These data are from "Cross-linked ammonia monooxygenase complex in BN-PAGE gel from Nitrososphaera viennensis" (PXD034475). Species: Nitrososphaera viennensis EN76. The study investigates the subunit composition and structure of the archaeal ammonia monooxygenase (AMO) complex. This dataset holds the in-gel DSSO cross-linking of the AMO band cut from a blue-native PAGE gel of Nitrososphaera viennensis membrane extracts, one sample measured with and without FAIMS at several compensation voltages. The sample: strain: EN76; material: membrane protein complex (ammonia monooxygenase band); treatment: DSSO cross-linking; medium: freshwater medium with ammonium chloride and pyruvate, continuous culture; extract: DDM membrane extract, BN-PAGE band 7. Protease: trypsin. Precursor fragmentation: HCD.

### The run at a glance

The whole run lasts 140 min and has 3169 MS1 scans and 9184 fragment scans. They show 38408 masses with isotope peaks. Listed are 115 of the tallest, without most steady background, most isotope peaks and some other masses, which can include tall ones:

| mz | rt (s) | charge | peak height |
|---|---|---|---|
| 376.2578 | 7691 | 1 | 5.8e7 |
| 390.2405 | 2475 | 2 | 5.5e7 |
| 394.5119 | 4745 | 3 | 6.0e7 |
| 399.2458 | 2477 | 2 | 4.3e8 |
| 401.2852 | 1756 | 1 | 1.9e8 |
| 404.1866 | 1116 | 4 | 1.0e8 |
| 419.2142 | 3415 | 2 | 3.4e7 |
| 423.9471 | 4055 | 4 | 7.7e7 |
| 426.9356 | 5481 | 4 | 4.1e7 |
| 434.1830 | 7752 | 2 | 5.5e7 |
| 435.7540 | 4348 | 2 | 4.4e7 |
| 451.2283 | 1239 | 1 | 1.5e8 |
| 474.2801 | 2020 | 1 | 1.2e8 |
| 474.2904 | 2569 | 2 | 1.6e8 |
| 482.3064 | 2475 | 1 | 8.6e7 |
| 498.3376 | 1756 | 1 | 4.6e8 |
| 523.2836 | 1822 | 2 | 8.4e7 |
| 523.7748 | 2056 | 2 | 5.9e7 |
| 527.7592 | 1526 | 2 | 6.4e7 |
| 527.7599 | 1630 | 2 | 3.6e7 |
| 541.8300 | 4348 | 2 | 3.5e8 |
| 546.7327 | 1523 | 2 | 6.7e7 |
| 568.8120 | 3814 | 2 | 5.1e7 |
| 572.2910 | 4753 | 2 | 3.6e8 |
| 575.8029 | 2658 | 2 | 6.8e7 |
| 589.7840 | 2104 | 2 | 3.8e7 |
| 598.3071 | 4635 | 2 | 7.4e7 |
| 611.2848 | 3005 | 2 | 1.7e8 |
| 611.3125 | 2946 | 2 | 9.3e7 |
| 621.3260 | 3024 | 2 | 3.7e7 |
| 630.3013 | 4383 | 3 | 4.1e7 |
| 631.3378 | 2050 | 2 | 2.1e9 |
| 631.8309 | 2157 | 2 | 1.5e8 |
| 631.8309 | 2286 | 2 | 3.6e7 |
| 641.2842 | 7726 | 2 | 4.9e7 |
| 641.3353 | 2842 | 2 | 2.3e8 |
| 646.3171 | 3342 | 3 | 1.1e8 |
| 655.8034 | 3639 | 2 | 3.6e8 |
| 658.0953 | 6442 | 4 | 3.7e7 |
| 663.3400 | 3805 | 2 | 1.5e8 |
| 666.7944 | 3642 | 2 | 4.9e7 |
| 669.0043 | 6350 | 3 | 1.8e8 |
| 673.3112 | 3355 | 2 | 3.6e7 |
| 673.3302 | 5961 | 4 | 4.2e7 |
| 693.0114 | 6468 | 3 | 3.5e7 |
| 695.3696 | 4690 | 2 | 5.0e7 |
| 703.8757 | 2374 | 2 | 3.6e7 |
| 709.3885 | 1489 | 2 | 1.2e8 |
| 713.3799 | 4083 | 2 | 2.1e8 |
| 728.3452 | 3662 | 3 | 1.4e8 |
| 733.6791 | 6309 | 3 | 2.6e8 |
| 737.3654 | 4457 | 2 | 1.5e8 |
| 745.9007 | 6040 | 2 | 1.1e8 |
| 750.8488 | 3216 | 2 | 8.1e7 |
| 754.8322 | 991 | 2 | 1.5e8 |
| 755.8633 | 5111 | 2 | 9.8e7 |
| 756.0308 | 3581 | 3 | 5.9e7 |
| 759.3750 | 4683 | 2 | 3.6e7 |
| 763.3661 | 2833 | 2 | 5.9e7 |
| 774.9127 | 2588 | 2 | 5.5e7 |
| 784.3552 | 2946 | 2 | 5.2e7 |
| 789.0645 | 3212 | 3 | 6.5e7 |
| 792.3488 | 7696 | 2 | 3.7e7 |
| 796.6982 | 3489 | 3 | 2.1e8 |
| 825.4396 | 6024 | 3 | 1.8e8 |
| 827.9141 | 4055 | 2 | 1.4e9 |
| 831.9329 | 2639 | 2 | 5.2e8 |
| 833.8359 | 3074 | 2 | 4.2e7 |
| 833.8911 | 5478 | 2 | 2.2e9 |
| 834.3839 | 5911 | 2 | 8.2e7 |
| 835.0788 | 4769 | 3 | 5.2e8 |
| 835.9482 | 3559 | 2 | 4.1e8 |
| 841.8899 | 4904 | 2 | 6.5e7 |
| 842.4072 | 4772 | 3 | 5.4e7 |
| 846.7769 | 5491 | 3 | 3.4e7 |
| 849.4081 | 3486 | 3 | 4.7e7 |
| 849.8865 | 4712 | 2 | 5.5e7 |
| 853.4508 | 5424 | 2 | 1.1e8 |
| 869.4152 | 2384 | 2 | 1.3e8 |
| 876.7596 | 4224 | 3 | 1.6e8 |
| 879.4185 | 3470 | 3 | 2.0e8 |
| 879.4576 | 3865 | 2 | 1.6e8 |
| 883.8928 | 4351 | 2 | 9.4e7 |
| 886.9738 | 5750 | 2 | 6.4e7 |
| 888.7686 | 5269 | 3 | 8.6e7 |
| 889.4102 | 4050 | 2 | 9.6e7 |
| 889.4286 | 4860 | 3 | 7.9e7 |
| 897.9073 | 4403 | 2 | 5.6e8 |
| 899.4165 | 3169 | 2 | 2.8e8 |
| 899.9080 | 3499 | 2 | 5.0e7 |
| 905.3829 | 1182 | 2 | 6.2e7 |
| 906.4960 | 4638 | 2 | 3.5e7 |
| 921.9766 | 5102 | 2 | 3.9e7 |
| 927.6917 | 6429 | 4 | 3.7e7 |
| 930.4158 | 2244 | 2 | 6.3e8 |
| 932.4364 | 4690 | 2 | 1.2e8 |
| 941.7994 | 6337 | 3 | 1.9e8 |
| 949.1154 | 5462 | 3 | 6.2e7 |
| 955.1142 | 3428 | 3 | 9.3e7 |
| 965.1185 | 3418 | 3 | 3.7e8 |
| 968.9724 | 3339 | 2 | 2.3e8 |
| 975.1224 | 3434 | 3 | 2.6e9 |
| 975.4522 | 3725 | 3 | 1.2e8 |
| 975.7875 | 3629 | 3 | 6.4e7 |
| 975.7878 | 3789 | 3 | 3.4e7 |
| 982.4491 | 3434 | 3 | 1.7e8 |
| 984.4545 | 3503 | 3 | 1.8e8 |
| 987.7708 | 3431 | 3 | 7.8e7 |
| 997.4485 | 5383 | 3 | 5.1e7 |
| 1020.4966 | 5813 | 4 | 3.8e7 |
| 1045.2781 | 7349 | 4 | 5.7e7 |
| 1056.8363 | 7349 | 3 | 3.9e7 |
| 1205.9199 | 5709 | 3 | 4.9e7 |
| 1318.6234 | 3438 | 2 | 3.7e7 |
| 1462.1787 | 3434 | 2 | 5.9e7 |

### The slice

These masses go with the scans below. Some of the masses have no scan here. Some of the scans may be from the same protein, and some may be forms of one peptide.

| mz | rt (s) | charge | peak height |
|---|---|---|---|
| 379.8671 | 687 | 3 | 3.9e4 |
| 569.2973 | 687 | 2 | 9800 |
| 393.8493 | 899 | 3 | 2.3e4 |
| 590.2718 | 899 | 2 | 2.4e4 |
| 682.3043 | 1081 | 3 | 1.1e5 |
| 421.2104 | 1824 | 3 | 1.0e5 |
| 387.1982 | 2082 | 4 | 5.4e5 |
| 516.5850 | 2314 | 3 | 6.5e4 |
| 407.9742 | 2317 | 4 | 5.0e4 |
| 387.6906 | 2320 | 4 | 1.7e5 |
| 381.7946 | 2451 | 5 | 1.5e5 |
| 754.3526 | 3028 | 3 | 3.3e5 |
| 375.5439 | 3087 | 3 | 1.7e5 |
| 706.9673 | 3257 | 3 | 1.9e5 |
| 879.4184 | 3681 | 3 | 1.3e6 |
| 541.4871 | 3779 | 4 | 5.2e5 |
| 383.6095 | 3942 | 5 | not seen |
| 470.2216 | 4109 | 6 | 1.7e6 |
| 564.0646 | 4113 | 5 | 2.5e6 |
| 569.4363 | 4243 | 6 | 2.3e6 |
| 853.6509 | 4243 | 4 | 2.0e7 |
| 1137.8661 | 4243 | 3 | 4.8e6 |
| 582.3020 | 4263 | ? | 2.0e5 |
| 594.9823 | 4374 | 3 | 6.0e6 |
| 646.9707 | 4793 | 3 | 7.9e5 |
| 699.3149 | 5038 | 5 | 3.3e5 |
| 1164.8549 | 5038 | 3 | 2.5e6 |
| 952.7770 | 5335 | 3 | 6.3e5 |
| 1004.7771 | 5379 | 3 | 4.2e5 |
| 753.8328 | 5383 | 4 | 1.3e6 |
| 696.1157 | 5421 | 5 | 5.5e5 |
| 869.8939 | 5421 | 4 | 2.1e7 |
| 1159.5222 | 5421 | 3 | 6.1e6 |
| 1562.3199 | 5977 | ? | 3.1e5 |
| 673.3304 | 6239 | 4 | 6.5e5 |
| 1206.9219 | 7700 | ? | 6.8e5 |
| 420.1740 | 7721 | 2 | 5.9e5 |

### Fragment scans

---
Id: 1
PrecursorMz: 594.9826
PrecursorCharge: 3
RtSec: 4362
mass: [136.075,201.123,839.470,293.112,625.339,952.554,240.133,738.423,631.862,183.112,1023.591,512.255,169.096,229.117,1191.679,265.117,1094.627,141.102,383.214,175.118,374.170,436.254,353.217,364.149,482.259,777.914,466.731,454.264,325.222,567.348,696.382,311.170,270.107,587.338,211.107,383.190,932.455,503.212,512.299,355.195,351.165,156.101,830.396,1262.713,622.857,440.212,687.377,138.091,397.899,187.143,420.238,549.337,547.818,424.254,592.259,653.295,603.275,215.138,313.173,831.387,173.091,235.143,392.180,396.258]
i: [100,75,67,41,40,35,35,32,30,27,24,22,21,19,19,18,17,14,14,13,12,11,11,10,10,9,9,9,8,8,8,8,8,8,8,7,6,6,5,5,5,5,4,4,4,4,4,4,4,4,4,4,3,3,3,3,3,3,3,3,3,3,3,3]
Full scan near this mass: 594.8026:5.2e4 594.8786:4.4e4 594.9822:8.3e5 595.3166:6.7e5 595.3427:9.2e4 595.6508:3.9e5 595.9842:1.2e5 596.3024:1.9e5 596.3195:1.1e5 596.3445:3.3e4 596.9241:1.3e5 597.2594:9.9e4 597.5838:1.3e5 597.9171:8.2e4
Peptide call: EVYEAPAALTIIEAHR
Match confidence: 0.99
From: Argininosuccinate synthase (argG, A0A060HL48)
Peak labels:
- y1, 175.12
- y3, 383.21
- y4, 512.26
- y5, 625.34
- y5^2+, 313.17
- y6, 738.42
- y7, 839.47
- y7^2+, 420.24
- y8, 952.55
- y9, 1023.59
- y9^2+, 512.30
- y10, 1094.63
- y10^2+, 547.82
- y11, 1191.68
- y12, 1262.71
- y12^2+, 631.86
- y13^2+, 696.38
- y14^2+, 777.91
- b2, 229.12
- b3, 392.18
- b5, 592.26
- b8, 831.39
- y11-18^2+, 587.34
- y12-18^2+, 622.86
- y13-18^2+, 687.38
- b2-18, 211.11
- b3-18, 374.17
- b4-18, 503.21
- a2, 201.12
- int(AP-28), 141.10
- int(AP), 169.10
- int(LT-28), 187.14
- int(LT), 215.14
- int(APA), 240.13
- int(YE-28), 265.12
- int(YE), 293.11
- int(APAA), 311.17
- int(PAAL), 353.22
- int(YEA), 364.15
- int(PAALT), 454.26
- int(PAALTI), 567.35
- immonium Y, 136.08

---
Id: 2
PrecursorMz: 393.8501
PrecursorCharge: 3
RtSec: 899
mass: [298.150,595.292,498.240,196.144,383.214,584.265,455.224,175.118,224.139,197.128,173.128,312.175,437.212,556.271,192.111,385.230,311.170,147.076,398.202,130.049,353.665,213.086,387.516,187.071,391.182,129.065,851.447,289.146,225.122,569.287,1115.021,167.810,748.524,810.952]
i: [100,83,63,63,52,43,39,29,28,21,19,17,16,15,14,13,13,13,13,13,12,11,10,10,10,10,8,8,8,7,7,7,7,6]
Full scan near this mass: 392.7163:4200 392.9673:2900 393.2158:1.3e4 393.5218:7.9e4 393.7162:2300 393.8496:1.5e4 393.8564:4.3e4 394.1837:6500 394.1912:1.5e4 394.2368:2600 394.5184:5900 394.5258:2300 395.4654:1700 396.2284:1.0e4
Peptide call: [-17.0265]-QLSSGEPDAHR
Match confidence: 0.99
From: Uncharacterized protein (NVIE_024640, A0A060HML0)
Peak labels:
- y1, 175.12
- y2, 312.18
- y3, 383.21
- y3^2+, 192.11
- y4, 498.24
- y5, 595.29
- y5^2+, 298.15
- y7^2+, 391.18
- b2, 225.12
- y5-18^2+, 289.15
- y6-18^2+, 353.67
- a2, 197.13
- int(GE), 187.07
- int(PD), 213.09

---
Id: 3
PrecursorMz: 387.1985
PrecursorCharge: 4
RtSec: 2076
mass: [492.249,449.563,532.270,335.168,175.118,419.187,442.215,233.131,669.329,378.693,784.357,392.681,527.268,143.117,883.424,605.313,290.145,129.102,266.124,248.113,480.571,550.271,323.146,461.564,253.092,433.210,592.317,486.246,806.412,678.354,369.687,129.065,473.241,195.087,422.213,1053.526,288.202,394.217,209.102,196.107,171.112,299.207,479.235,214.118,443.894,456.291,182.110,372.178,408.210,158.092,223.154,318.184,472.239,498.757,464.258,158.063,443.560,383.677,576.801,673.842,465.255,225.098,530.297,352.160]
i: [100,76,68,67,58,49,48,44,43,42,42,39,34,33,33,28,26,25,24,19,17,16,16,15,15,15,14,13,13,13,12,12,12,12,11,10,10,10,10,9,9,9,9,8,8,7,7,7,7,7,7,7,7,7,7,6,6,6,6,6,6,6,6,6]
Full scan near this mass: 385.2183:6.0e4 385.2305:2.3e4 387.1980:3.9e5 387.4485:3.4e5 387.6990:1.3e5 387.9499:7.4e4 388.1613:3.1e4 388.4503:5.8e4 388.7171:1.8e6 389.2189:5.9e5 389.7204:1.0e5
Peptide call: AGAHGVGIVDHIEDR
Match confidence: 0.99
From: Argininosuccinate synthase (argG, A0A060HL48)
Peak labels:
- y1, 175.12
- y2, 290.15
- y3, 419.19
- y4, 532.27
- y5, 669.33
- y5^2+, 335.17
- y6, 784.36
- y6^2+, 392.68
- y7, 883.42
- y7^2+, 442.22
- y8^2+, 498.76
- y9, 1053.53
- y9^2+, 527.27
- y10^2+, 576.80
- y11^2+, 605.31
- y12^2+, 673.84
- y12^3+, 449.56
- y13^3+, 473.24
- y14^3+, 492.25
- b2, 129.07
- b7, 550.27
- y1-17, 158.09
- y6-18^2+, 383.68
- y7-18^2+, 433.21
- int(GI-28), 143.12
- int(GI), 171.11
- int(HG), 195.09
- int(AH), 209.10
- int(GVG), 214.12
- int(DH-28), 225.10
- int(DH), 253.09
- int(GAH), 266.12
- int(GAHG), 323.15
- int(VDH), 352.16

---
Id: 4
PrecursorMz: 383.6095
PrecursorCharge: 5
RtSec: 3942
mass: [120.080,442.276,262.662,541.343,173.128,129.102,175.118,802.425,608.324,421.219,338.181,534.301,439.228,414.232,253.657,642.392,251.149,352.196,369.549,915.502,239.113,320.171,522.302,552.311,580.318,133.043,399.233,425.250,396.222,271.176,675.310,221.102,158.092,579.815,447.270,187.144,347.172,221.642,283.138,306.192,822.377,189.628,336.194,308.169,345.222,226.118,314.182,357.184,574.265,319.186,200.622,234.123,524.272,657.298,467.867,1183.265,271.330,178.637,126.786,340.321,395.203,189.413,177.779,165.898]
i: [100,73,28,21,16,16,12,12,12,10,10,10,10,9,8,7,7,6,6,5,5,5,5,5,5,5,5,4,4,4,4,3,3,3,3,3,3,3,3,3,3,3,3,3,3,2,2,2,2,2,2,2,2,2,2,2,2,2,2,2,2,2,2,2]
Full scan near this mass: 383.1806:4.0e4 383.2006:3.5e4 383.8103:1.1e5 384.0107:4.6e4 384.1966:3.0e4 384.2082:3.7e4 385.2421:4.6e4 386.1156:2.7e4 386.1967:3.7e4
Peptide call: SLHTLFGDKLC[+57.0215]TVAT[-18.0106]LR
Match confidence: 0.85
From: Albumin (ALB, P02768, Homo sapiens), a common contaminant
Peak labels:
- y1, 175.12
- y4, 442.28
- y4^2+, 221.64
- y5, 541.34
- y5^2+, 271.18
- y6, 642.39
- y7, 802.43
- y8, 915.50
- y9^2+, 522.30
- y10^2+, 579.82
- y11^2+, 608.32
- b3, 338.18
- b4, 439.23
- b5, 552.31
- y1-17, 158.09
- y4-17, 425.25
- y5-17^2+, 262.66
- b3-18, 320.17
- b4-18, 421.22
- b5-18, 534.30
- a2, 173.13
- int(HT-18), 221.10
- int(HT), 239.11
- int(LH), 251.15
- int(LHT), 352.20
- int(GDKL), 414.23
- immonium F, 120.08
- immonium C(cam), 133.04

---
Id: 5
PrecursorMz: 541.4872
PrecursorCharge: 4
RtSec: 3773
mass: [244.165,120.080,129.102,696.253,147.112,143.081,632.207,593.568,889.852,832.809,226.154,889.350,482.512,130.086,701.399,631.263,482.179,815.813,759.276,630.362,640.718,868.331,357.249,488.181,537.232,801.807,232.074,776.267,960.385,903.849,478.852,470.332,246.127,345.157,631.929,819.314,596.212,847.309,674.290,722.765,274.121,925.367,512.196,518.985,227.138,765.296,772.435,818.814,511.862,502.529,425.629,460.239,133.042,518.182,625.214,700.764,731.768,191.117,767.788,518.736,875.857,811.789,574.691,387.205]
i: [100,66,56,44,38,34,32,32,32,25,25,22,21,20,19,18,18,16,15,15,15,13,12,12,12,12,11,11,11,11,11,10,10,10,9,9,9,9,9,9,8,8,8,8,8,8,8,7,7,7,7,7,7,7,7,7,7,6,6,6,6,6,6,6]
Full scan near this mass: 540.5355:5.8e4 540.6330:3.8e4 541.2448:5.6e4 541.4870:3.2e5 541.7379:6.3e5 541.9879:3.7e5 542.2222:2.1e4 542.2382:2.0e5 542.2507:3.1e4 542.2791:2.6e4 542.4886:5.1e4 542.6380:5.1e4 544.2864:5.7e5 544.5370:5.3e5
Peptide call: AAFTEC[+57.0215]C[+57.0215]QAADKAAC[+57.0215]LLPK plus a calcium ion in place of two protons (+37.947 Da), site not determined
Match confidence: 0.40
From: Albumin (ALB, P02768, Homo sapiens), a common contaminant, if the peptide is right
Peak labels:
- y1, 147.11
- y2, 244.17
- y3, 357.25
- y4, 470.33
- y5, 630.36
- y6, 701.40
- y7, 772.44
- y17^3+, 674.29
- b2, 143.08
- b12^2+, 696.25
- b13^2+, 731.77
- b15^2+, 847.31
- b16^2+, 903.85
- b17^2+, 960.39
- y1-18, 129.10
- y1-17, 130.09
- y2-18, 226.15
- y2-17, 227.14
- b13-18^2+, 722.77
- precursor-17^4+, 537.23
- int(AC[+57.0215]), 232.07
- int(C[+57.0215]L-28), 246.13
- int(C[+57.0215]L), 274.12
- int(AC[+57.0215]L), 345.16
- int(C[+57.0215]LL), 387.21
- immonium F, 120.08
- immonium C(cam), 133.04

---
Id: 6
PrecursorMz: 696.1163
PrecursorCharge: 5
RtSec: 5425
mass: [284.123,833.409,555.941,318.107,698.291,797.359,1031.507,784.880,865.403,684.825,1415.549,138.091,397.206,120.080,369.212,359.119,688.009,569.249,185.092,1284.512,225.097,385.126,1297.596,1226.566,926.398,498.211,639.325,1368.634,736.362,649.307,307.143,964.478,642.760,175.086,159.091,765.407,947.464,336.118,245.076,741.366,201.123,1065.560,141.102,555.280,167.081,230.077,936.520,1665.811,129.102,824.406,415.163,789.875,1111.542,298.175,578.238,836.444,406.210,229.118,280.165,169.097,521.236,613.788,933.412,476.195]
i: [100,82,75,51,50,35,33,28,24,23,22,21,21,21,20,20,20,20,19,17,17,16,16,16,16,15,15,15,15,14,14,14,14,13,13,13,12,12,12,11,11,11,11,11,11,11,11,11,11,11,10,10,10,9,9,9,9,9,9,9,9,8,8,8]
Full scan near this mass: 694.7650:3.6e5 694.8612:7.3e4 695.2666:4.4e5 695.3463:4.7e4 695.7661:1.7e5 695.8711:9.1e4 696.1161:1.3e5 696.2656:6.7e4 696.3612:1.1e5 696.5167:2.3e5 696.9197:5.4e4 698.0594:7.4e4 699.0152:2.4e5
Peptide call: SHC[+57.0215]IAEVENDEMPADLPSLAADFVESKDVC[+57.0215]K
Match confidence: 0.99
From: Albumin (ALB, P02768, Homo sapiens), a common contaminant
Peak labels:
- y2, 307.14
- y3, 406.21
- y4, 521.24
- y6, 736.36
- y7, 865.40
- y8, 964.48
- y9, 1111.54
- y10, 1226.57
- y10^2+, 613.79
- y11, 1297.60
- y11^2+, 649.31
- y12, 1368.63
- y12^2+, 684.83
- y13^2+, 741.37
- y14^2+, 784.88
- y15, 1665.81
- y15^2+, 833.41
- y15^3+, 555.94
- y17^2+, 947.46
- y19^2+, 1031.51
- y19^3+, 688.01
- b2, 225.10
- b3, 385.13
- b4, 498.21
- b5, 569.25
- b6, 698.29
- b7, 797.36
- b8, 926.40
- b10^2+, 578.24
- b11, 1284.51
- b11^2+, 642.76
- b12, 1415.55
- y1-18, 129.10
- y15-18^2+, 824.41
- int(PA-28), 141.10
- int(PS-18), 167.08
- int(PA), 169.10
- int(PS), 185.09
- int(SL), 201.12
- int(EV), 229.12
- int(ND), 230.08
- int(DE), 245.08
- int(LPS-18), 280.17
- int(PAD), 284.12
- int(LPS), 298.18
- int(END), 359.12
- int(PSLA), 369.21
- int(PADL), 397.21
- int(MPAD), 415.16
- immonium F, 120.08

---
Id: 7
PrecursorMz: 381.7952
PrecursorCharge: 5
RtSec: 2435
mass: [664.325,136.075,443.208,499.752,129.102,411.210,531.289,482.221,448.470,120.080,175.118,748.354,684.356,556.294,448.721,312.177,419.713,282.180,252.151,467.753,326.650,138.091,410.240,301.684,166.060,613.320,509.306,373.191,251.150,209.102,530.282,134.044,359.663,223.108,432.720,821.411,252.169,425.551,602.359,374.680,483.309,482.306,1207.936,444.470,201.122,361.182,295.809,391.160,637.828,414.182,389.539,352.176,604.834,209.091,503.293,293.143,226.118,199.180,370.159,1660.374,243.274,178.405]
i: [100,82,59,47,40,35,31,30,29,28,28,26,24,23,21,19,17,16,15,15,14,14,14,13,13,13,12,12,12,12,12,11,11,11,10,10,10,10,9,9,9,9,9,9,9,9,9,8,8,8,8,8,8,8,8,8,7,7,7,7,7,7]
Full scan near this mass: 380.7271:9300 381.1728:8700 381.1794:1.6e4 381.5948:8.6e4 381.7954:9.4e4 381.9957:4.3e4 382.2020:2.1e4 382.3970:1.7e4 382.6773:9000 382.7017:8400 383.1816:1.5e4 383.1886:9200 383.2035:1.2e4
Peptide call: LDKEGSYIIHAM[+15.9949]AFHR picked at isotope +1
Match confidence: 0.99
From: Uncharacterized protein (NVIE_016730, A0A060HR06)
Peak labels:
- y1, 175.12
- y2, 312.18
- y4, 530.28
- y6, 748.35
- y6^2+, 374.68
- y7^2+, 443.21
- y7^3+, 295.81
- y8^2+, 499.75
- y9^2+, 556.29
- y10^2+, 637.83
- y10^3+, 425.55
- y5-64, 613.32
- y6-64, 684.36
- y7-64, 821.41
- y7-64^2+, 411.21
- y8-64^2+, 467.75
- a2, 201.12
- immonium F, 120.08
- immonium Y, 136.08
- y4 iso1, 531.29

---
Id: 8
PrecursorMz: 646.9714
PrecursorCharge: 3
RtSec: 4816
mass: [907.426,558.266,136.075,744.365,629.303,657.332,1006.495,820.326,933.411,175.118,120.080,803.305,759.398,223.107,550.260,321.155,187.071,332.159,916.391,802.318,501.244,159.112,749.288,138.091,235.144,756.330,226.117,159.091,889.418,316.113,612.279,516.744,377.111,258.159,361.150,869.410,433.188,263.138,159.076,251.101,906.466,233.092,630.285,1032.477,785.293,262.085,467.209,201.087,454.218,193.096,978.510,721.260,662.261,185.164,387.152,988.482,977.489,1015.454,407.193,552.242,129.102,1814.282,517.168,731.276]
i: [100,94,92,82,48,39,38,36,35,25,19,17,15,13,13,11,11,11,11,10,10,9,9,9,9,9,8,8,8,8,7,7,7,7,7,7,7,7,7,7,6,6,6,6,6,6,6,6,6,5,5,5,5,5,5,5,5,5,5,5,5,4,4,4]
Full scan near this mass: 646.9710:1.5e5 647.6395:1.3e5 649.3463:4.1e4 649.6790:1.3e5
Peptide call: WVM[+15.9949]NDSAIVYSVGYYR
Match confidence: 0.99
From: Uncharacterized protein (NVIE_015150, A0A060HKG3)
Peak labels:
- y1, 175.12
- y3, 501.24
- y4, 558.27
- y5, 657.33
- y6, 744.37
- y7, 907.43
- y7^2+, 454.22
- y8, 1006.50
- b3, 433.19
- b5, 662.26
- b6, 749.29
- b7, 820.33
- b8, 933.41
- b9, 1032.48
- y2-17, 321.16
- y7-18, 889.42
- y8-18, 988.48
- b6-18, 731.28
- b7-64, 756.33
- b7-18, 802.32
- b7-17, 803.31
- b8-64, 869.41
- b8-17, 916.39
- b9-17, 1015.45
- a2, 258.16
- int(SA), 159.08
- int(YS-28), 223.11
- int(YS-18), 233.09
- int(VY-28), 235.14
- int(YS), 251.10
- int(M[+15.9949]N), 262.09
- int(VY), 263.14
- int(VM[+15.9949]N), 361.15
- int(M[+15.9949]ND), 377.11
- int(YSVG), 407.19
- immonium Y, 136.08
- immonium W, 159.09

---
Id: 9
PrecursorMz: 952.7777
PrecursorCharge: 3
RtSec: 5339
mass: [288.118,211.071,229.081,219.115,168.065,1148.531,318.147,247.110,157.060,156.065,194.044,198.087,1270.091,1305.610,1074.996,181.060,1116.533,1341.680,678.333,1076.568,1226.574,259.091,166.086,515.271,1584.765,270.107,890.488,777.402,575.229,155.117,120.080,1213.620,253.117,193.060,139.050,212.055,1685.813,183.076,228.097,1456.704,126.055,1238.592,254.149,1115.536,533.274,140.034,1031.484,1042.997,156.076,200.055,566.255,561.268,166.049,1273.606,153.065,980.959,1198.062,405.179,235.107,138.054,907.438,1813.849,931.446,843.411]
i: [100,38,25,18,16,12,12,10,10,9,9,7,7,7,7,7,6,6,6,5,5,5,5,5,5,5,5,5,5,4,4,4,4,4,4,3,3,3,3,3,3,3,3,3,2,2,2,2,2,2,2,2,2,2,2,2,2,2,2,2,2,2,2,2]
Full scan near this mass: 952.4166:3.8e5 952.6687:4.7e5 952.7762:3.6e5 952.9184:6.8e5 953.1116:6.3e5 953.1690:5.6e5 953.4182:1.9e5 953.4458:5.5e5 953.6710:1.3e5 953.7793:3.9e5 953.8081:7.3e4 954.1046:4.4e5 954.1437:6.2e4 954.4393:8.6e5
Peptide call: M[+15.9949]VASGVFSTM[+15.9949]QTGADGAHWLVYGPWR
Match confidence: 0.99
From: Uncharacterized protein (NVIE_011380, A0A060HFH9)
Peak labels:
- y4, 515.27
- y5, 678.33
- y6, 777.40
- y7, 890.49
- y8, 1076.57
- y9, 1213.62
- y11, 1341.68
- y12, 1456.70
- y14, 1584.77
- y15, 1685.81
- y15^2+, 843.41
- y16^2+, 907.44
- y17^2+, 980.96
- y18^2+, 1031.48
- y19^2+, 1075.00
- y20^2+, 1148.53
- y21^2+, 1198.06
- y22^2+, 1226.57
- y23^2+, 1270.09
- y24^2+, 1305.61
- b2, 247.11
- b3, 318.15
- b4, 405.18
- b6, 561.27
- y19-64^2+, 1043.00
- y20-64^2+, 1116.53
- y24-64^2+, 1273.61
- b3-64, 254.15
- a2, 219.12
- a6, 533.27
- precursor-64^3+, 931.45
- immonium F, 120.08

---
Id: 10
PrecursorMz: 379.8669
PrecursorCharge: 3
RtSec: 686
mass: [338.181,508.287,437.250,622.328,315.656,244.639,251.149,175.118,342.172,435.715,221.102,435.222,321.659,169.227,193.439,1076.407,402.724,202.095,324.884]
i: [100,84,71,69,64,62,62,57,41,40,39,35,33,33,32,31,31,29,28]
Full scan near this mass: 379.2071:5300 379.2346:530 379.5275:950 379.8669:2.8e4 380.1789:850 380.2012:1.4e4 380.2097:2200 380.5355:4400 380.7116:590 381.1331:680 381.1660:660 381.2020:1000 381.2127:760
Peptide call: LHQHNAVYR
Match confidence: 0.99
From: Putative CRISPR-associated protein Cas5 (cas5-2, A0A060HNY8)
Peak labels:
- y1, 175.12
- y2, 338.18
- y3, 437.25
- y4, 508.29
- y5, 622.33
- b2, 251.15
- b5^2+, 315.66
- y7-17^2+, 435.72
- b6-18^2+, 342.17

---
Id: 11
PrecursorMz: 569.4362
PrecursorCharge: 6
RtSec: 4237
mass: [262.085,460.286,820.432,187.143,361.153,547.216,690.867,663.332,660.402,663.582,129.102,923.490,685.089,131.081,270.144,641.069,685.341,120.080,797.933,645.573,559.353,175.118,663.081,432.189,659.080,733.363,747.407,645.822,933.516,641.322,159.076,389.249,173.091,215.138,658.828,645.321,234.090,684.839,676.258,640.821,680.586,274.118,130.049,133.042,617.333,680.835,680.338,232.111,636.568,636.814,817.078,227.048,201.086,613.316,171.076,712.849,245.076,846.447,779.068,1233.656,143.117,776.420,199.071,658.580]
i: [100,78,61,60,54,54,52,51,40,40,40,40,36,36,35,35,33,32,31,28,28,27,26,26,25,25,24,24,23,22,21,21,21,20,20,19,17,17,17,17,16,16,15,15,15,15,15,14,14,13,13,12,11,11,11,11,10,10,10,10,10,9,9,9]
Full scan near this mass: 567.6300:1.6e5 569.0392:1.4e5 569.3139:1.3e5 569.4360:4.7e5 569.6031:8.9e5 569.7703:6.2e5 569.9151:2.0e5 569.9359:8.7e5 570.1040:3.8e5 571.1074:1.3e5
Peptide call: TC[+57.0215]VADESAENC[+57.0215]DKSLHTLFGDKLC[+57.0215]TVATLR
Match confidence: 0.99
From: Albumin (ALB, P02768, Homo sapiens), a common contaminant
Peak labels:
- y1, 175.12
- y3, 389.25
- y4, 460.29
- y5, 559.35
- y6, 660.40
- y7, 820.43
- y8, 933.52
- y11, 1233.66
- y11^2+, 617.33
- y12^2+, 690.87
- y13^2+, 747.41
- y14^2+, 797.93
- y20^3+, 779.07
- y21^3+, 817.08
- b2, 262.09
- b3, 361.15
- b4, 432.19
- b5, 547.22
- b6, 676.26
- a2, 234.09
- int(SA-28), 131.08
- int(SA), 159.08
- int(AT), 173.09
- int(TL-28), 187.14
- int(AE), 201.09
- int(TL), 215.14
- int(DE), 245.08
- int(LC[+57.0215]), 274.12
- immonium F, 120.08
- immonium C(cam), 133.04

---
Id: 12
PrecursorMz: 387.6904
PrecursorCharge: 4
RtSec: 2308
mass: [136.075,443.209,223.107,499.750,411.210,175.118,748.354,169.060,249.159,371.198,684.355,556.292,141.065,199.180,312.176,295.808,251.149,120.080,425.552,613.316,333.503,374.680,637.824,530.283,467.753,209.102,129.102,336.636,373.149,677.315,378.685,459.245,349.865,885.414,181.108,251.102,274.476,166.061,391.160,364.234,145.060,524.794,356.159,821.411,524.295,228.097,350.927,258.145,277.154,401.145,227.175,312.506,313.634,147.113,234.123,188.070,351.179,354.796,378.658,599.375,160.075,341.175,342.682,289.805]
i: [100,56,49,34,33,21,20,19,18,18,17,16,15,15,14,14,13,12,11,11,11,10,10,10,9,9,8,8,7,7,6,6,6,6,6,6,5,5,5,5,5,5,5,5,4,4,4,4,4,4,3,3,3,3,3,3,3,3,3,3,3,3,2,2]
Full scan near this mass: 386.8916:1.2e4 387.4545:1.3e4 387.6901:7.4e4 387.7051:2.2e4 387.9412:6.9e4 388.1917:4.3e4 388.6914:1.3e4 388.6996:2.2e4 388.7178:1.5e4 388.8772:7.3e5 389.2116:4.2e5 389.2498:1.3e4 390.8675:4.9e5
Peptide call: EGSYIIHAM[+15.9949]AFHR
Match confidence: 0.99
From: Uncharacterized protein (NVIE_016730, A0A060HR06)
Peak labels:
- y1, 175.12
- y2, 312.18
- y3, 459.25
- y4, 530.28
- y5, 677.32
- y6, 748.35
- y6^2+, 374.68
- y7, 885.41
- y7^2+, 443.21
- y7^3+, 295.81
- y8^2+, 499.75
- y8^3+, 333.50
- y9^2+, 556.29
- y9^3+, 371.20
- y10^2+, 637.82
- y10^3+, 425.55
- y11^4+, 341.18
- y5-64, 613.32
- y6-64, 684.36
- y6-64^2+, 342.68
- y7-64, 821.41
- y7-64^2+, 411.21
- y8-64^2+, 467.75
- y9-64^2+, 524.30
- b2-18, 169.06
- int(GS), 145.06
- int(HA-28), 181.11
- int(II-28), 199.18
- int(HA), 209.10
- int(SY-28), 223.11
- int(II), 227.18
- int(YI-28), 249.16
- int(SY), 251.10
- int(IH), 251.15
- int(YI), 277.15
- int(IIH), 364.23
- immonium F, 120.08
- immonium Y, 136.08
- y9-64^2+ iso1, 524.79

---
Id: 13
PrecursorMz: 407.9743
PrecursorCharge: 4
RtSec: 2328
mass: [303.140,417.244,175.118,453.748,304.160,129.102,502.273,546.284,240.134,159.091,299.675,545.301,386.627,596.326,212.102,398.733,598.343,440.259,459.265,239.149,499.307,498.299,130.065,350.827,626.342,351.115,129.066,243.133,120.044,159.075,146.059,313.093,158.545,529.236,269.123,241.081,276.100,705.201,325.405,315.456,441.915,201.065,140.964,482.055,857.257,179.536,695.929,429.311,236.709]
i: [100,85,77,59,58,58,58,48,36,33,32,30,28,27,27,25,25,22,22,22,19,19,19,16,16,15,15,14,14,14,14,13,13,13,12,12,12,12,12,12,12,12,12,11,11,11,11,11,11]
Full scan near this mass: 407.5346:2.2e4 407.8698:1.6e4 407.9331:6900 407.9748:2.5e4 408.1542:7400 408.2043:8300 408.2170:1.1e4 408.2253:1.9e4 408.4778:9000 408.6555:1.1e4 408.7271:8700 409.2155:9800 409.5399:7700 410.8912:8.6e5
Peptide call: VRPSWPPNVHANVR
Match confidence: 0.90
From: Carbonate dehydratase (NVIE_017960, A0A060HSC1)
Peak labels:
- y1, 175.12
- y4, 459.27
- y5, 596.33
- y8^2+, 453.75
- y9^2+, 502.27
- b4, 440.26
- b5, 626.34
- b2-17, 239.15
- a5, 598.34
- immonium W, 159.09

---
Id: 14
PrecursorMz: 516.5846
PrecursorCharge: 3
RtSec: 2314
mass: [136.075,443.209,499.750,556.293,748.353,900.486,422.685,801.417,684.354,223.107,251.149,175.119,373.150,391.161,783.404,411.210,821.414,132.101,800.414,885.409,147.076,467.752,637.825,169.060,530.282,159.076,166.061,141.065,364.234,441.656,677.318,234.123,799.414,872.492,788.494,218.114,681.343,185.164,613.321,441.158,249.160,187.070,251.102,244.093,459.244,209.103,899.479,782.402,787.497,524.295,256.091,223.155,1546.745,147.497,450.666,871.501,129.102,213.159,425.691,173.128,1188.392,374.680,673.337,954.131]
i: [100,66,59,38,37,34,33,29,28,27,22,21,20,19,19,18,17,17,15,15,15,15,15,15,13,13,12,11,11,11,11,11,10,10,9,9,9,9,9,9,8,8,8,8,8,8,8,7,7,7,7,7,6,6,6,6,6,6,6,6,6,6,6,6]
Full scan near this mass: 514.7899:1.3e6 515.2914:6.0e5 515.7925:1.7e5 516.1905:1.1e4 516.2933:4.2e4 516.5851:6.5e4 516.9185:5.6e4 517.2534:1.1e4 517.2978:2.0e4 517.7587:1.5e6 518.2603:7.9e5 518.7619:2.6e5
The same neutral mass as scan 12, in a different charge state and at about the same time. Recurring here: that scan's y5, y6, y6^2+, y7, y7^2+, y8^2+, y9^2+ and y10^2+.
Peptide call: EGSYIIHAM[+15.9949]AFHR
Match confidence: 0.99
From: Uncharacterized protein (NVIE_016730, A0A060HR06)
Peak labels:
- y1, 175.12
- y3, 459.24
- y4, 530.28
- y5, 677.32
- y6, 748.35
- y6^2+, 374.68
- y7, 885.41
- y7^2+, 443.21
- y8^2+, 499.75
- y9^2+, 556.29
- y10^2+, 637.83
- y11^2+, 681.34
- b2, 187.07
- y5-64, 613.32
- y6-64, 684.35
- y7-64, 821.41
- y7-64^2+, 411.21
- y8-64^2+, 467.75
- y9-64^2+, 524.30
- b2-18, 169.06
- b3-18, 256.09
- a2, 159.08
- int(HA), 209.10
- int(SY-28), 223.11
- int(IH-28), 223.16
- int(SY), 251.10
- int(IH), 251.15
- int(IIH), 364.23
- immonium Y, 136.08

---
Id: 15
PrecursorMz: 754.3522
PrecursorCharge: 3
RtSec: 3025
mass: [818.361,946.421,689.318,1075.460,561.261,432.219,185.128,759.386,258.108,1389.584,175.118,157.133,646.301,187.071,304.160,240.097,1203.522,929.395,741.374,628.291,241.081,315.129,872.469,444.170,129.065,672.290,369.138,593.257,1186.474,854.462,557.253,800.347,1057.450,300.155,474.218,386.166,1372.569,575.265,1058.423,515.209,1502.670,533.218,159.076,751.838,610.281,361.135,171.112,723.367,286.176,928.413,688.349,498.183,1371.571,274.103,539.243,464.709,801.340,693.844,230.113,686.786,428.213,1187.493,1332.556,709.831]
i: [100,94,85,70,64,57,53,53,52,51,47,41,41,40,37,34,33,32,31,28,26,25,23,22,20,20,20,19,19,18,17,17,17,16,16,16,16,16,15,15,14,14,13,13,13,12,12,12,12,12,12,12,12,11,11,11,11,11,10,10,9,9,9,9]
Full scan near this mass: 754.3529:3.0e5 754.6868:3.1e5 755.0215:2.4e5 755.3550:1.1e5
Peptide call: IATSSGEILGEQEQEQEQER
Match confidence: 0.99
From: Uncharacterized protein (NVIE_1898, A0A060HSG7)
Peak labels:
- y1, 175.12
- y2, 304.16
- y3, 432.22
- y4, 561.26
- y5, 689.32
- y6, 818.36
- y7, 946.42
- y8, 1075.46
- y9, 1203.52
- y10, 1332.56
- y11, 1389.58
- y12, 1502.67
- y12^2+, 751.84
- b2, 185.13
- b3, 286.18
- b7, 646.30
- b8, 759.39
- b9, 872.47
- y5-17, 672.29
- y6-18, 800.35
- y6-17, 801.34
- y7-18, 928.41
- y7-17, 929.40
- y7-18^2+, 464.71
- y8-18, 1057.45
- y9-18^2+, 593.26
- y11-18, 1371.57
- y11-17^2+, 686.79
- b7-18, 628.29
- b8-18, 741.37
- b9-18, 854.46
- a2, 157.13
- int(GE-28), 159.08
- int(LG), 171.11
- int(GE), 187.07
- int(EQ-28), 230.11
- int(EQ-18), 240.10
- int(EQ), 258.11
- int(SGE), 274.10
- int(GEI), 300.16
- int(GEQ), 315.13
- int(SSGE), 361.14
- int(QEQ), 386.17
- int(LGEQ), 428.21
- int(GEQE), 444.17
- int(EQEQ), 515.21
- y11-18 iso1, 1372.57

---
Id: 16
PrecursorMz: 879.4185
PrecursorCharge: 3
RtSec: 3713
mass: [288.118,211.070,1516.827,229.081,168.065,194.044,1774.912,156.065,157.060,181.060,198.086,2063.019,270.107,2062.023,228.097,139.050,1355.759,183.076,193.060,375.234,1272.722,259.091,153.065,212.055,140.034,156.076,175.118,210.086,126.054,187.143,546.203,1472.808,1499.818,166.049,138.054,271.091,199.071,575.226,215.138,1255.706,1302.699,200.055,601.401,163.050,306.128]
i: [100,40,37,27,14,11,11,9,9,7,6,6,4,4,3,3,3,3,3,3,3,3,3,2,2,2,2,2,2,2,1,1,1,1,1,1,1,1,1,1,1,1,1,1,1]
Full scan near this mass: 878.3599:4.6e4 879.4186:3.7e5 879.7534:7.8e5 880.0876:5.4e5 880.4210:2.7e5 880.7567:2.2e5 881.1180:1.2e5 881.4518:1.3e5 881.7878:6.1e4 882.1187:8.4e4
Peptide call: not identified

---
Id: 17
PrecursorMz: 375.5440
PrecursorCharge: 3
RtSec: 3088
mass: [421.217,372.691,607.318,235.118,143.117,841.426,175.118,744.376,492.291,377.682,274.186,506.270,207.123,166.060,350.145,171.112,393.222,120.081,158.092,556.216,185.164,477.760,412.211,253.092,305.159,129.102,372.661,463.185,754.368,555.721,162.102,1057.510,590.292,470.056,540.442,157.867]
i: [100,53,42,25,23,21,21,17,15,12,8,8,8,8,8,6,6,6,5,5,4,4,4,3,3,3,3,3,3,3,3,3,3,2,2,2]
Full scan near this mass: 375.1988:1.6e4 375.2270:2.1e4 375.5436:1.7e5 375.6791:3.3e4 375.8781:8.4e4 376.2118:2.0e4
Peptide call: LGIPHDVAFR
Match confidence: 0.99
From: Putative asparagine synthetase [glutamine-hydrolyzing] (asn1, A0A060HP50)
Peak labels:
- y1, 175.12
- y3, 393.22
- y4, 492.29
- y5, 607.32
- y6, 744.38
- y6^2+, 372.69
- y7, 841.43
- y7^2+, 421.22
- y8^2+, 477.76
- y9^2+, 506.27
- b2, 171.11
- y1-17, 158.09
- y2-17, 305.16
- y5-17, 590.29
- y7-18^2+, 412.21
- a2, 143.12
- int(PH-28), 207.12
- int(PH), 235.12
- int(HD), 253.09
- int(PHD), 350.15
- immonium F, 120.08

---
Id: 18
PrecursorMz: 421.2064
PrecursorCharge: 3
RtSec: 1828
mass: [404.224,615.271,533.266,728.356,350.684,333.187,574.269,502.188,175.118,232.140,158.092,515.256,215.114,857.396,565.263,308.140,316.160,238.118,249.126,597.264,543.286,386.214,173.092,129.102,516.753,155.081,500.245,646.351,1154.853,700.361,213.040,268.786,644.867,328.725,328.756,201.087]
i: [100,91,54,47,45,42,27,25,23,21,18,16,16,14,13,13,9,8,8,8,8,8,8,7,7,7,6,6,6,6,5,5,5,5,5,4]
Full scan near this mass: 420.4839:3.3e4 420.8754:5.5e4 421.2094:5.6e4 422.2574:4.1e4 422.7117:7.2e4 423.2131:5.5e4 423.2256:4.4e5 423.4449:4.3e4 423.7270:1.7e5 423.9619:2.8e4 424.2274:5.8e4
Peptide call: IDRDDLEATGR picked at isotope +1
Match confidence: 0.90
From: Putative digeranylgeranylglycerophospholipid reductase (NVIE_012510, A0A060HFV5)
Peak labels:
- y1, 175.12
- y2, 232.14
- y3, 333.19
- y4, 404.22
- y5, 533.27
- y6, 646.35
- y9^2+, 516.75
- y10^2+, 574.27
- b4, 500.25
- b5, 615.27
- b5^2+, 308.14
- b6, 728.36
- b7, 857.40
- y1-17, 158.09
- y2-17, 215.11
- y3-17, 316.16
- y4-18, 386.21
- y10-18^2+, 565.26
- b5-18, 597.26
- a6, 700.36
- int(AT-18), 155.08
- int(AT), 173.09
- int(EA), 201.09
- int(DRDD), 502.19

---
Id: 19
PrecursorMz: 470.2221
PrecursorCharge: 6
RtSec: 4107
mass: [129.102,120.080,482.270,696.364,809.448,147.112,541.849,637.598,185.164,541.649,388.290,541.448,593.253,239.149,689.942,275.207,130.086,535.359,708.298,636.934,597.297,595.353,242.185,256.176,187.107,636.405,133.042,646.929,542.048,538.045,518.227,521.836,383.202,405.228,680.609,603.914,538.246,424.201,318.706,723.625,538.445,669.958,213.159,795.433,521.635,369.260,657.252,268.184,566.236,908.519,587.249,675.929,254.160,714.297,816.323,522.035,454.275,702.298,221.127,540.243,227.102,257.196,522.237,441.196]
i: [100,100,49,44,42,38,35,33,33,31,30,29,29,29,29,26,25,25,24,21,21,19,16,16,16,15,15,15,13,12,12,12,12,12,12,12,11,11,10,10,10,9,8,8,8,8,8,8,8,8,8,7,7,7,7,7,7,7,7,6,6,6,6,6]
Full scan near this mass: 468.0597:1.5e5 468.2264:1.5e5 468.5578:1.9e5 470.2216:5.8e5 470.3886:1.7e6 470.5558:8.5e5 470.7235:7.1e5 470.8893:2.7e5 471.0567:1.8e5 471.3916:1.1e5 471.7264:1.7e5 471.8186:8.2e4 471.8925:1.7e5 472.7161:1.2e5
Peptide call: LVRPEVDVMC[+57.0215]TAFHDNEETFLKK and a calcium ion in place of two protons (+37.947 Da), position not fixed by the fragments
Match confidence: 0.90
From: Albumin (ALB, P02768, Homo sapiens), a common contaminant
Peak labels:
- y1, 147.11
- y2, 275.21
- y3, 388.29
- y4, 535.36
- y4^2+, 268.18
- y5, 636.41
- y5^2+, 318.71
- y14^3+, 593.25
- y15^3+, 636.93
- y16^3+, 669.96
- y17^3+, 708.30
- b2, 213.16
- b3, 369.26
- b5, 595.35
- b7, 809.45
- b7^2+, 405.23
- b8, 908.52
- y1-18, 129.10
- y1-17, 130.09
- y2-18, 257.20
- a2, 185.16
- int(PE), 227.10
- int(LK), 242.19
- int(RP), 254.16
- int(VR), 256.18
- int(RPE), 383.20
- int(PEVD), 441.20
- int(VRPE), 482.27
- immonium F, 120.08
- immonium C(cam), 133.04

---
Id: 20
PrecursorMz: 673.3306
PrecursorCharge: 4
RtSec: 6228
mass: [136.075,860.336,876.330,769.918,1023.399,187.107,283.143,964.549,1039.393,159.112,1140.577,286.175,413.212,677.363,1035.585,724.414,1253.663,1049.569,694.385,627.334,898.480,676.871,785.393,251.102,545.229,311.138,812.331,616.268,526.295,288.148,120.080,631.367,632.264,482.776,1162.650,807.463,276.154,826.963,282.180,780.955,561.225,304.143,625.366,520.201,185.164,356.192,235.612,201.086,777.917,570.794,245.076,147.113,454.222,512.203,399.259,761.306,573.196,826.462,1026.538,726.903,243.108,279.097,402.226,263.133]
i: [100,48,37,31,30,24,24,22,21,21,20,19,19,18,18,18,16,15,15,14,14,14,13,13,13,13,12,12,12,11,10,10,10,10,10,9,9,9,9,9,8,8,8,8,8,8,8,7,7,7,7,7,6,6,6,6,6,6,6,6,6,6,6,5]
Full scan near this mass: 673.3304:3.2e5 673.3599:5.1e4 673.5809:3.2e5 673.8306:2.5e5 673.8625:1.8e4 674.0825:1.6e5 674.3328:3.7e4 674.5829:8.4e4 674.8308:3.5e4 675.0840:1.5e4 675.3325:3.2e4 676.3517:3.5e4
Peptide call: RM[+15.9949]PC[+57.0215]AEDYLSVVLNQLC[+57.0215]VLHEK
Match confidence: 0.99
From: Albumin (ALB, P02768, Homo sapiens), a common contaminant
Peak labels:
- y1, 147.11
- y2, 276.15
- y3, 413.21
- y4, 526.30
- y5, 625.37
- y6, 785.39
- y7, 898.48
- y8, 1026.54
- y9, 1140.58
- y9^2+, 570.79
- y10, 1253.66
- y10^2+, 627.33
- y11^2+, 676.87
- y13^2+, 769.92
- y14^2+, 826.46
- b2, 304.14
- b4, 561.23
- b5, 632.26
- b6, 761.31
- b7, 876.33
- b8, 1039.39
- b8^2+, 520.20
- b7-64, 812.33
- int(SV-28), 159.11
- int(SV), 187.11
- int(AE), 201.09
- int(NQ), 243.11
- int(ED), 245.08
- int(DY-28), 251.10
- int(DY), 279.10
- int(SVV), 286.18
- int(LNQ), 356.19
- int(LSVV), 399.26
- int(PC[+57.0215]AED), 573.20
- immonium Y, 136.08
- y14^2+ iso1, 826.96

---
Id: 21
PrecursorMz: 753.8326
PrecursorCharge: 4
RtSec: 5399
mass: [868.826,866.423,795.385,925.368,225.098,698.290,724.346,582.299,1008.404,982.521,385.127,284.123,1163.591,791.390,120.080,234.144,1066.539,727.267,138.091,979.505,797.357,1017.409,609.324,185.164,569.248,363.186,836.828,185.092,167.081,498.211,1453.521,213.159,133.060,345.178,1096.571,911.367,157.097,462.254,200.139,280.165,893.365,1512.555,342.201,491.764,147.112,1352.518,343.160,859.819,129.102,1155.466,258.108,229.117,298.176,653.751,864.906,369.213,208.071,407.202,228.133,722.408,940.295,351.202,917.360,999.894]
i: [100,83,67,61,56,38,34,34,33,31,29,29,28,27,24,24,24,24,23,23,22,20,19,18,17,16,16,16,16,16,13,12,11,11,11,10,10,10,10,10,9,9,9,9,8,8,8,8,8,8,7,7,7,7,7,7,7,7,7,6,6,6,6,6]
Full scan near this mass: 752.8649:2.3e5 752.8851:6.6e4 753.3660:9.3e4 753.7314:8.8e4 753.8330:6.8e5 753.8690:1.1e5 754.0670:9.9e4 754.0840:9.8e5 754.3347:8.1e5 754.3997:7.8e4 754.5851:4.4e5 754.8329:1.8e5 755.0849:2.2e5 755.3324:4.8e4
Against scan 6, the neutral mass is about 464.24 Da lighter. Recurring here: that scan's b2, b3, b4, b5, b6 and b7.
Peptide call: SHC[+57.0215]IAEVENDEM[+15.9949]PADLPSLAADFVESK with a sodium ion in place of a proton (+21.982 Da); the site is not settled
Match confidence: 0.90
From: Albumin (ALB, P02768, Homo sapiens), a common contaminant
Peak labels:
- y1, 147.11
- y2, 234.14
- y3, 363.19
- y4, 462.25
- y5, 609.32
- y6, 724.35
- y7, 795.39
- y8, 866.42
- y9, 979.51
- y10, 1066.54
- y11, 1163.59
- y11^2+, 582.30
- b2, 225.10
- b3, 385.13
- b4, 498.21
- b5, 569.25
- b6, 698.29
- b7, 797.36
- b10, 1155.47
- b11^2+, 653.75
- b12, 1453.52
- b12^2+, 727.27
- b15^2+, 868.83
- b16^2+, 925.37
- b18^2+, 1017.41
- y1-18, 129.10
- y3-18, 345.18
- b15-18^2+, 859.82
- b18-18^2+, 1008.40
- int(PS-28), 157.10
- int(PS-18), 167.08
- int(PS), 185.09
- int(EV), 229.12
- int(AAD), 258.11
- int(LPS-18), 280.17
- int(PAD), 284.12
- int(LPS), 298.18
- int(VEN), 343.16
- int(PSLA), 369.21
- immonium F, 120.08

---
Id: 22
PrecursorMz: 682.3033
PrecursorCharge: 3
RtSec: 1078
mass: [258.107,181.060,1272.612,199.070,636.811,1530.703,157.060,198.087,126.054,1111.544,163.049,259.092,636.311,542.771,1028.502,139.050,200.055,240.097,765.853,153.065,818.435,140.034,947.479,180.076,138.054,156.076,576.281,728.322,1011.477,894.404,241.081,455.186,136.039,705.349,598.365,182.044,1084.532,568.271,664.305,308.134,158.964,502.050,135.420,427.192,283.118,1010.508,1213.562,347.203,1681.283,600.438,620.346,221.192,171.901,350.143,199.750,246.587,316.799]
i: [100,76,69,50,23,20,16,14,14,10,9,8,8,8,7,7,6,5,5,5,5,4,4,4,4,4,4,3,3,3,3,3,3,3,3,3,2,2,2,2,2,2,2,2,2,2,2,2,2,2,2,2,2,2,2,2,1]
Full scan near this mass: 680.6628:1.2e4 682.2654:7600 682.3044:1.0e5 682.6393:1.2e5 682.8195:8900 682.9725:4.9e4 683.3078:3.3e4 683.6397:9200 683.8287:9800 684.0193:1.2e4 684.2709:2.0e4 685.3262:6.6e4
Peptide call: QEEEMVFEGIPTGYEMR
Match confidence: 0.60
From: Putative magnesium transporter-C family protein (Modular protein) (NVIE_026040, A0A060HP21), if the peptide is right
Peak labels:
- y7^2+, 427.19
- y15^2+, 894.40
- b2, 258.11
- b2-18, 240.10
- b2-17, 241.08

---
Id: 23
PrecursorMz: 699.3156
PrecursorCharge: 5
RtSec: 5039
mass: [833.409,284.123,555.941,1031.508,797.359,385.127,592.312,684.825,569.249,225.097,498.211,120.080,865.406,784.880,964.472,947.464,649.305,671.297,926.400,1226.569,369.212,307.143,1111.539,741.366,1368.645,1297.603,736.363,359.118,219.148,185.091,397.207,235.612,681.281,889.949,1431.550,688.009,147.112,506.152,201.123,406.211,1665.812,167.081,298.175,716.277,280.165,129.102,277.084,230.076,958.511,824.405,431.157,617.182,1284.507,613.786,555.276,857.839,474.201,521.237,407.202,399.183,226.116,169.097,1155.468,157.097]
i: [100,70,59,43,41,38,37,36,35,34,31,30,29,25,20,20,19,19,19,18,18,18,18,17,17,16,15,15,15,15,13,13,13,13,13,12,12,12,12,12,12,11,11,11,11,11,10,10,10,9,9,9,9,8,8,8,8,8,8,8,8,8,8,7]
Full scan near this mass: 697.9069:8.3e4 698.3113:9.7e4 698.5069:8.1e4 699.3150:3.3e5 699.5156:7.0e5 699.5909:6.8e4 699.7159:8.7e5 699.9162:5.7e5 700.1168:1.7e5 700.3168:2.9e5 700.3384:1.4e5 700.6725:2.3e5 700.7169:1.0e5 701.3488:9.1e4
Compared with scan 6, the neutral mass is about 16.00 Da heavier. The peaks in common include that scan's y13^2+, y14^2+, y15, y15^2+, y15^3+, y17^2+, y19^2+ and y19^3+. Moved by the same mass: scan 6's b12 to 1431.55.
Peptide call: SHC[+57.0215]IAEVENDEM[+15.9949]PADLPSLAADFVESKDVC[+57.0215]K
Match confidence: 0.99
From: Albumin (ALB, P02768, Homo sapiens), a common contaminant
Peak labels:
- y1, 147.11
- y2, 307.14
- y3, 406.21
- y4, 521.24
- y6, 736.36
- y7, 865.41
- y8, 964.47
- y9, 1111.54
- y10, 1226.57
- y10^2+, 613.79
- y11, 1297.60
- y11^2+, 649.31
- y12, 1368.65
- y12^2+, 684.83
- y13^2+, 741.37
- y14^2+, 784.88
- y15, 1665.81
- y15^2+, 833.41
- y15^3+, 555.94
- y16^2+, 889.95
- y17^2+, 947.46
- y19^2+, 1031.51
- y19^3+, 688.01
- b2, 225.10
- b3, 385.13
- b4, 498.21
- b5, 569.25
- b7, 797.36
- b7^2+, 399.18
- b8, 926.40
- b10, 1155.47
- b11, 1284.51
- b12, 1431.55
- b12^2+, 716.28
- b15^2+, 857.84
- y1-18, 129.10
- y15-18^2+, 824.41
- int(PS-28), 157.10
- int(PS-18), 167.08
- int(PA), 169.10
- int(PS), 185.09
- int(SL), 201.12
- int(ND), 230.08
- int(EM[+15.9949]), 277.08
- int(LPS-18), 280.17
- int(PAD), 284.12
- int(LPS), 298.18
- int(END), 359.12
- int(PSLA), 369.21
- int(PADL), 397.21
- int(M[+15.9949]PAD), 431.16
- int(C[+57.0215]IAE), 474.20
- int(NDEM[+15.9949]), 506.15
- int(PSLAAD), 555.28
- immonium F, 120.08

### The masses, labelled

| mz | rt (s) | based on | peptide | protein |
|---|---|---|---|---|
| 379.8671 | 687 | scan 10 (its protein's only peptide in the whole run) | LHQHNAVYR | cas5-2 (rests on one peptide) |
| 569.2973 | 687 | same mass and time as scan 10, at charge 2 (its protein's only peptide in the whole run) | LHQHNAVYR | cas5-2 (rests on one peptide) |
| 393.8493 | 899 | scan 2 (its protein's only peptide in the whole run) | [-17.0265]-QLSSGEPDAHR | Uncharacterized protein (A0A060HML0) (rests on one peptide) |
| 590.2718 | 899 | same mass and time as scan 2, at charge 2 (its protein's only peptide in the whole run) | [-17.0265]-QLSSGEPDAHR | Uncharacterized protein (A0A060HML0) (rests on one peptide) |
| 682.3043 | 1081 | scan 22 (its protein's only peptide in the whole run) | QEEEMVFEGIPTGYEMR (uncertain) | Putative magnesium transporter-C family protein (Modular protein) (A0A060HP21), if the peptide is right (rests on one peptide) |
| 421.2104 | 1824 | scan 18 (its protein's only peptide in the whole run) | IDRDDLEATGR picked at isotope +1 | Putative digeranylgeranylglycerophospholipid reductase (A0A060HFV5) (rests on one peptide) |
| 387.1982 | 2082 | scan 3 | AGAHGVGIVDHIEDR | argG |
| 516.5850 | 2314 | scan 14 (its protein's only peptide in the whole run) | EGSYIIHAM[+15.9949]AFHR | Uncharacterized protein (A0A060HR06) (rests on one peptide) |
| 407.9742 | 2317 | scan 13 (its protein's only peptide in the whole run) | VRPSWPPNVHANVR | Carbonate dehydratase (A0A060HSC1) (rests on one peptide) |
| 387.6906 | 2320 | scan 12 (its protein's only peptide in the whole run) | EGSYIIHAM[+15.9949]AFHR | Uncharacterized protein (A0A060HR06) (rests on one peptide) |
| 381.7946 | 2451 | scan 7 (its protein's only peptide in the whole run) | LDKEGSYIIHAM[+15.9949]AFHR picked at isotope +1 | Uncharacterized protein (A0A060HR06) (rests on one peptide) |
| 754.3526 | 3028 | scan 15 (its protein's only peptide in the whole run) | IATSSGEILGEQEQEQEQER | Uncharacterized protein (A0A060HSG7) (rests on one peptide) |
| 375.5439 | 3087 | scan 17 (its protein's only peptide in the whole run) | LGIPHDVAFR | asn1 (rests on one peptide) |
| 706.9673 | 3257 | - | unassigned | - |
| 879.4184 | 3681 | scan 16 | unassigned | - |
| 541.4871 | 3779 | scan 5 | AAFTEC[+57.0215]C[+57.0215]QAADKAAC[+57.0215]LLPK + a calcium ion in place of two protons (+37.947 Da) (site open) (only a guess) | ALB of Homo sapiens, a contaminant, if the peptide is right |
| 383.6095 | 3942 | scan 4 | SLHTLFGDKLC[+57.0215]TVAT[-18.0106]LR | ALB of Homo sapiens, a contaminant |
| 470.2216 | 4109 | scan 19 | LVRPEVDVMC[+57.0215]TAFHDNEETFLKK with a calcium ion in place of two protons (+37.947 Da); the site is not settled | ALB of Homo sapiens, a contaminant |
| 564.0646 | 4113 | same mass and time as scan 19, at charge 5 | LVRPEVDVMC[+57.0215]TAFHDNEETFLKK with a calcium ion in place of two protons (+37.947 Da); the site is not settled | ALB of Homo sapiens, a contaminant |
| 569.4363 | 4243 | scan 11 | TC[+57.0215]VADESAENC[+57.0215]DKSLHTLFGDKLC[+57.0215]TVATLR | ALB of Homo sapiens, a contaminant |
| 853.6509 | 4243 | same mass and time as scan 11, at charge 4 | TC[+57.0215]VADESAENC[+57.0215]DKSLHTLFGDKLC[+57.0215]TVATLR | ALB of Homo sapiens, a contaminant |
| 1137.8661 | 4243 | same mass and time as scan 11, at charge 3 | TC[+57.0215]VADESAENC[+57.0215]DKSLHTLFGDKLC[+57.0215]TVATLR | ALB of Homo sapiens, a contaminant |
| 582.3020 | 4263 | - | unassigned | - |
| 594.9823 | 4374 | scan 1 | EVYEAPAALTIIEAHR | argG |
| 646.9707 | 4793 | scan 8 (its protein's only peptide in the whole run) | WVM[+15.9949]NDSAIVYSVGYYR | Uncharacterized protein (A0A060HKG3) (rests on one peptide) |
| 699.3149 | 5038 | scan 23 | SHC[+57.0215]IAEVENDEM[+15.9949]PADLPSLAADFVESKDVC[+57.0215]K | ALB of Homo sapiens, a contaminant |
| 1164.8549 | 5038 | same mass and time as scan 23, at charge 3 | SHC[+57.0215]IAEVENDEM[+15.9949]PADLPSLAADFVESKDVC[+57.0215]K | ALB of Homo sapiens, a contaminant |
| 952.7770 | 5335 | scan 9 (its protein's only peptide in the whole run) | M[+15.9949]VASGVFSTM[+15.9949]QTGADGAHWLVYGPWR | Uncharacterized protein (A0A060HFH9) (rests on one peptide) |
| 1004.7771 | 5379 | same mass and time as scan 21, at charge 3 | SHC[+57.0215]IAEVENDEM[+15.9949]PADLPSLAADFVESK + a sodium ion in place of a proton (+21.982 Da) (site open) | ALB of Homo sapiens, a contaminant |
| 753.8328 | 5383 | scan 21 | SHC[+57.0215]IAEVENDEM[+15.9949]PADLPSLAADFVESK, carrying a sodium ion in place of a proton (+21.982 Da) at an undetermined site | ALB of Homo sapiens, a contaminant |
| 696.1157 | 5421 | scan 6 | SHC[+57.0215]IAEVENDEMPADLPSLAADFVESKDVC[+57.0215]K | ALB of Homo sapiens, a contaminant |
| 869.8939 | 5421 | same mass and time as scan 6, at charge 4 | SHC[+57.0215]IAEVENDEMPADLPSLAADFVESKDVC[+57.0215]K | ALB of Homo sapiens, a contaminant |
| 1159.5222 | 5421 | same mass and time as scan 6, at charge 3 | SHC[+57.0215]IAEVENDEMPADLPSLAADFVESKDVC[+57.0215]K | ALB of Homo sapiens, a contaminant |
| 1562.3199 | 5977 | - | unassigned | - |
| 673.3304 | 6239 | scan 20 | RM[+15.9949]PC[+57.0215]AEDYLSVVLNQLC[+57.0215]VLHEK | ALB of Homo sapiens, a contaminant |
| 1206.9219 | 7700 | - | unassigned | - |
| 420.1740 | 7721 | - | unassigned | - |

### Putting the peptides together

- Scans 1 and 3: 2 peptides of Argininosuccinate synthase (argG, A0A060HL48). These scans cover residues 251-265 and 273-288 of its 410 residues.
- Scans 4, 6, 11, 19, 20, 21 and 23: 6 peptides of Albumin (ALB, P02768, Homo sapiens), a common contaminant. These scans cover residues 76-105, 139-161, 311-341 and 469-490 of its 609 residues. Scan 5 may belong here too.
- Scans 7, 12 and 14: 2 peptides of Uncharacterized protein (NVIE_016730, A0A060HR06). These scans cover residues 219-234 of its 340 residues.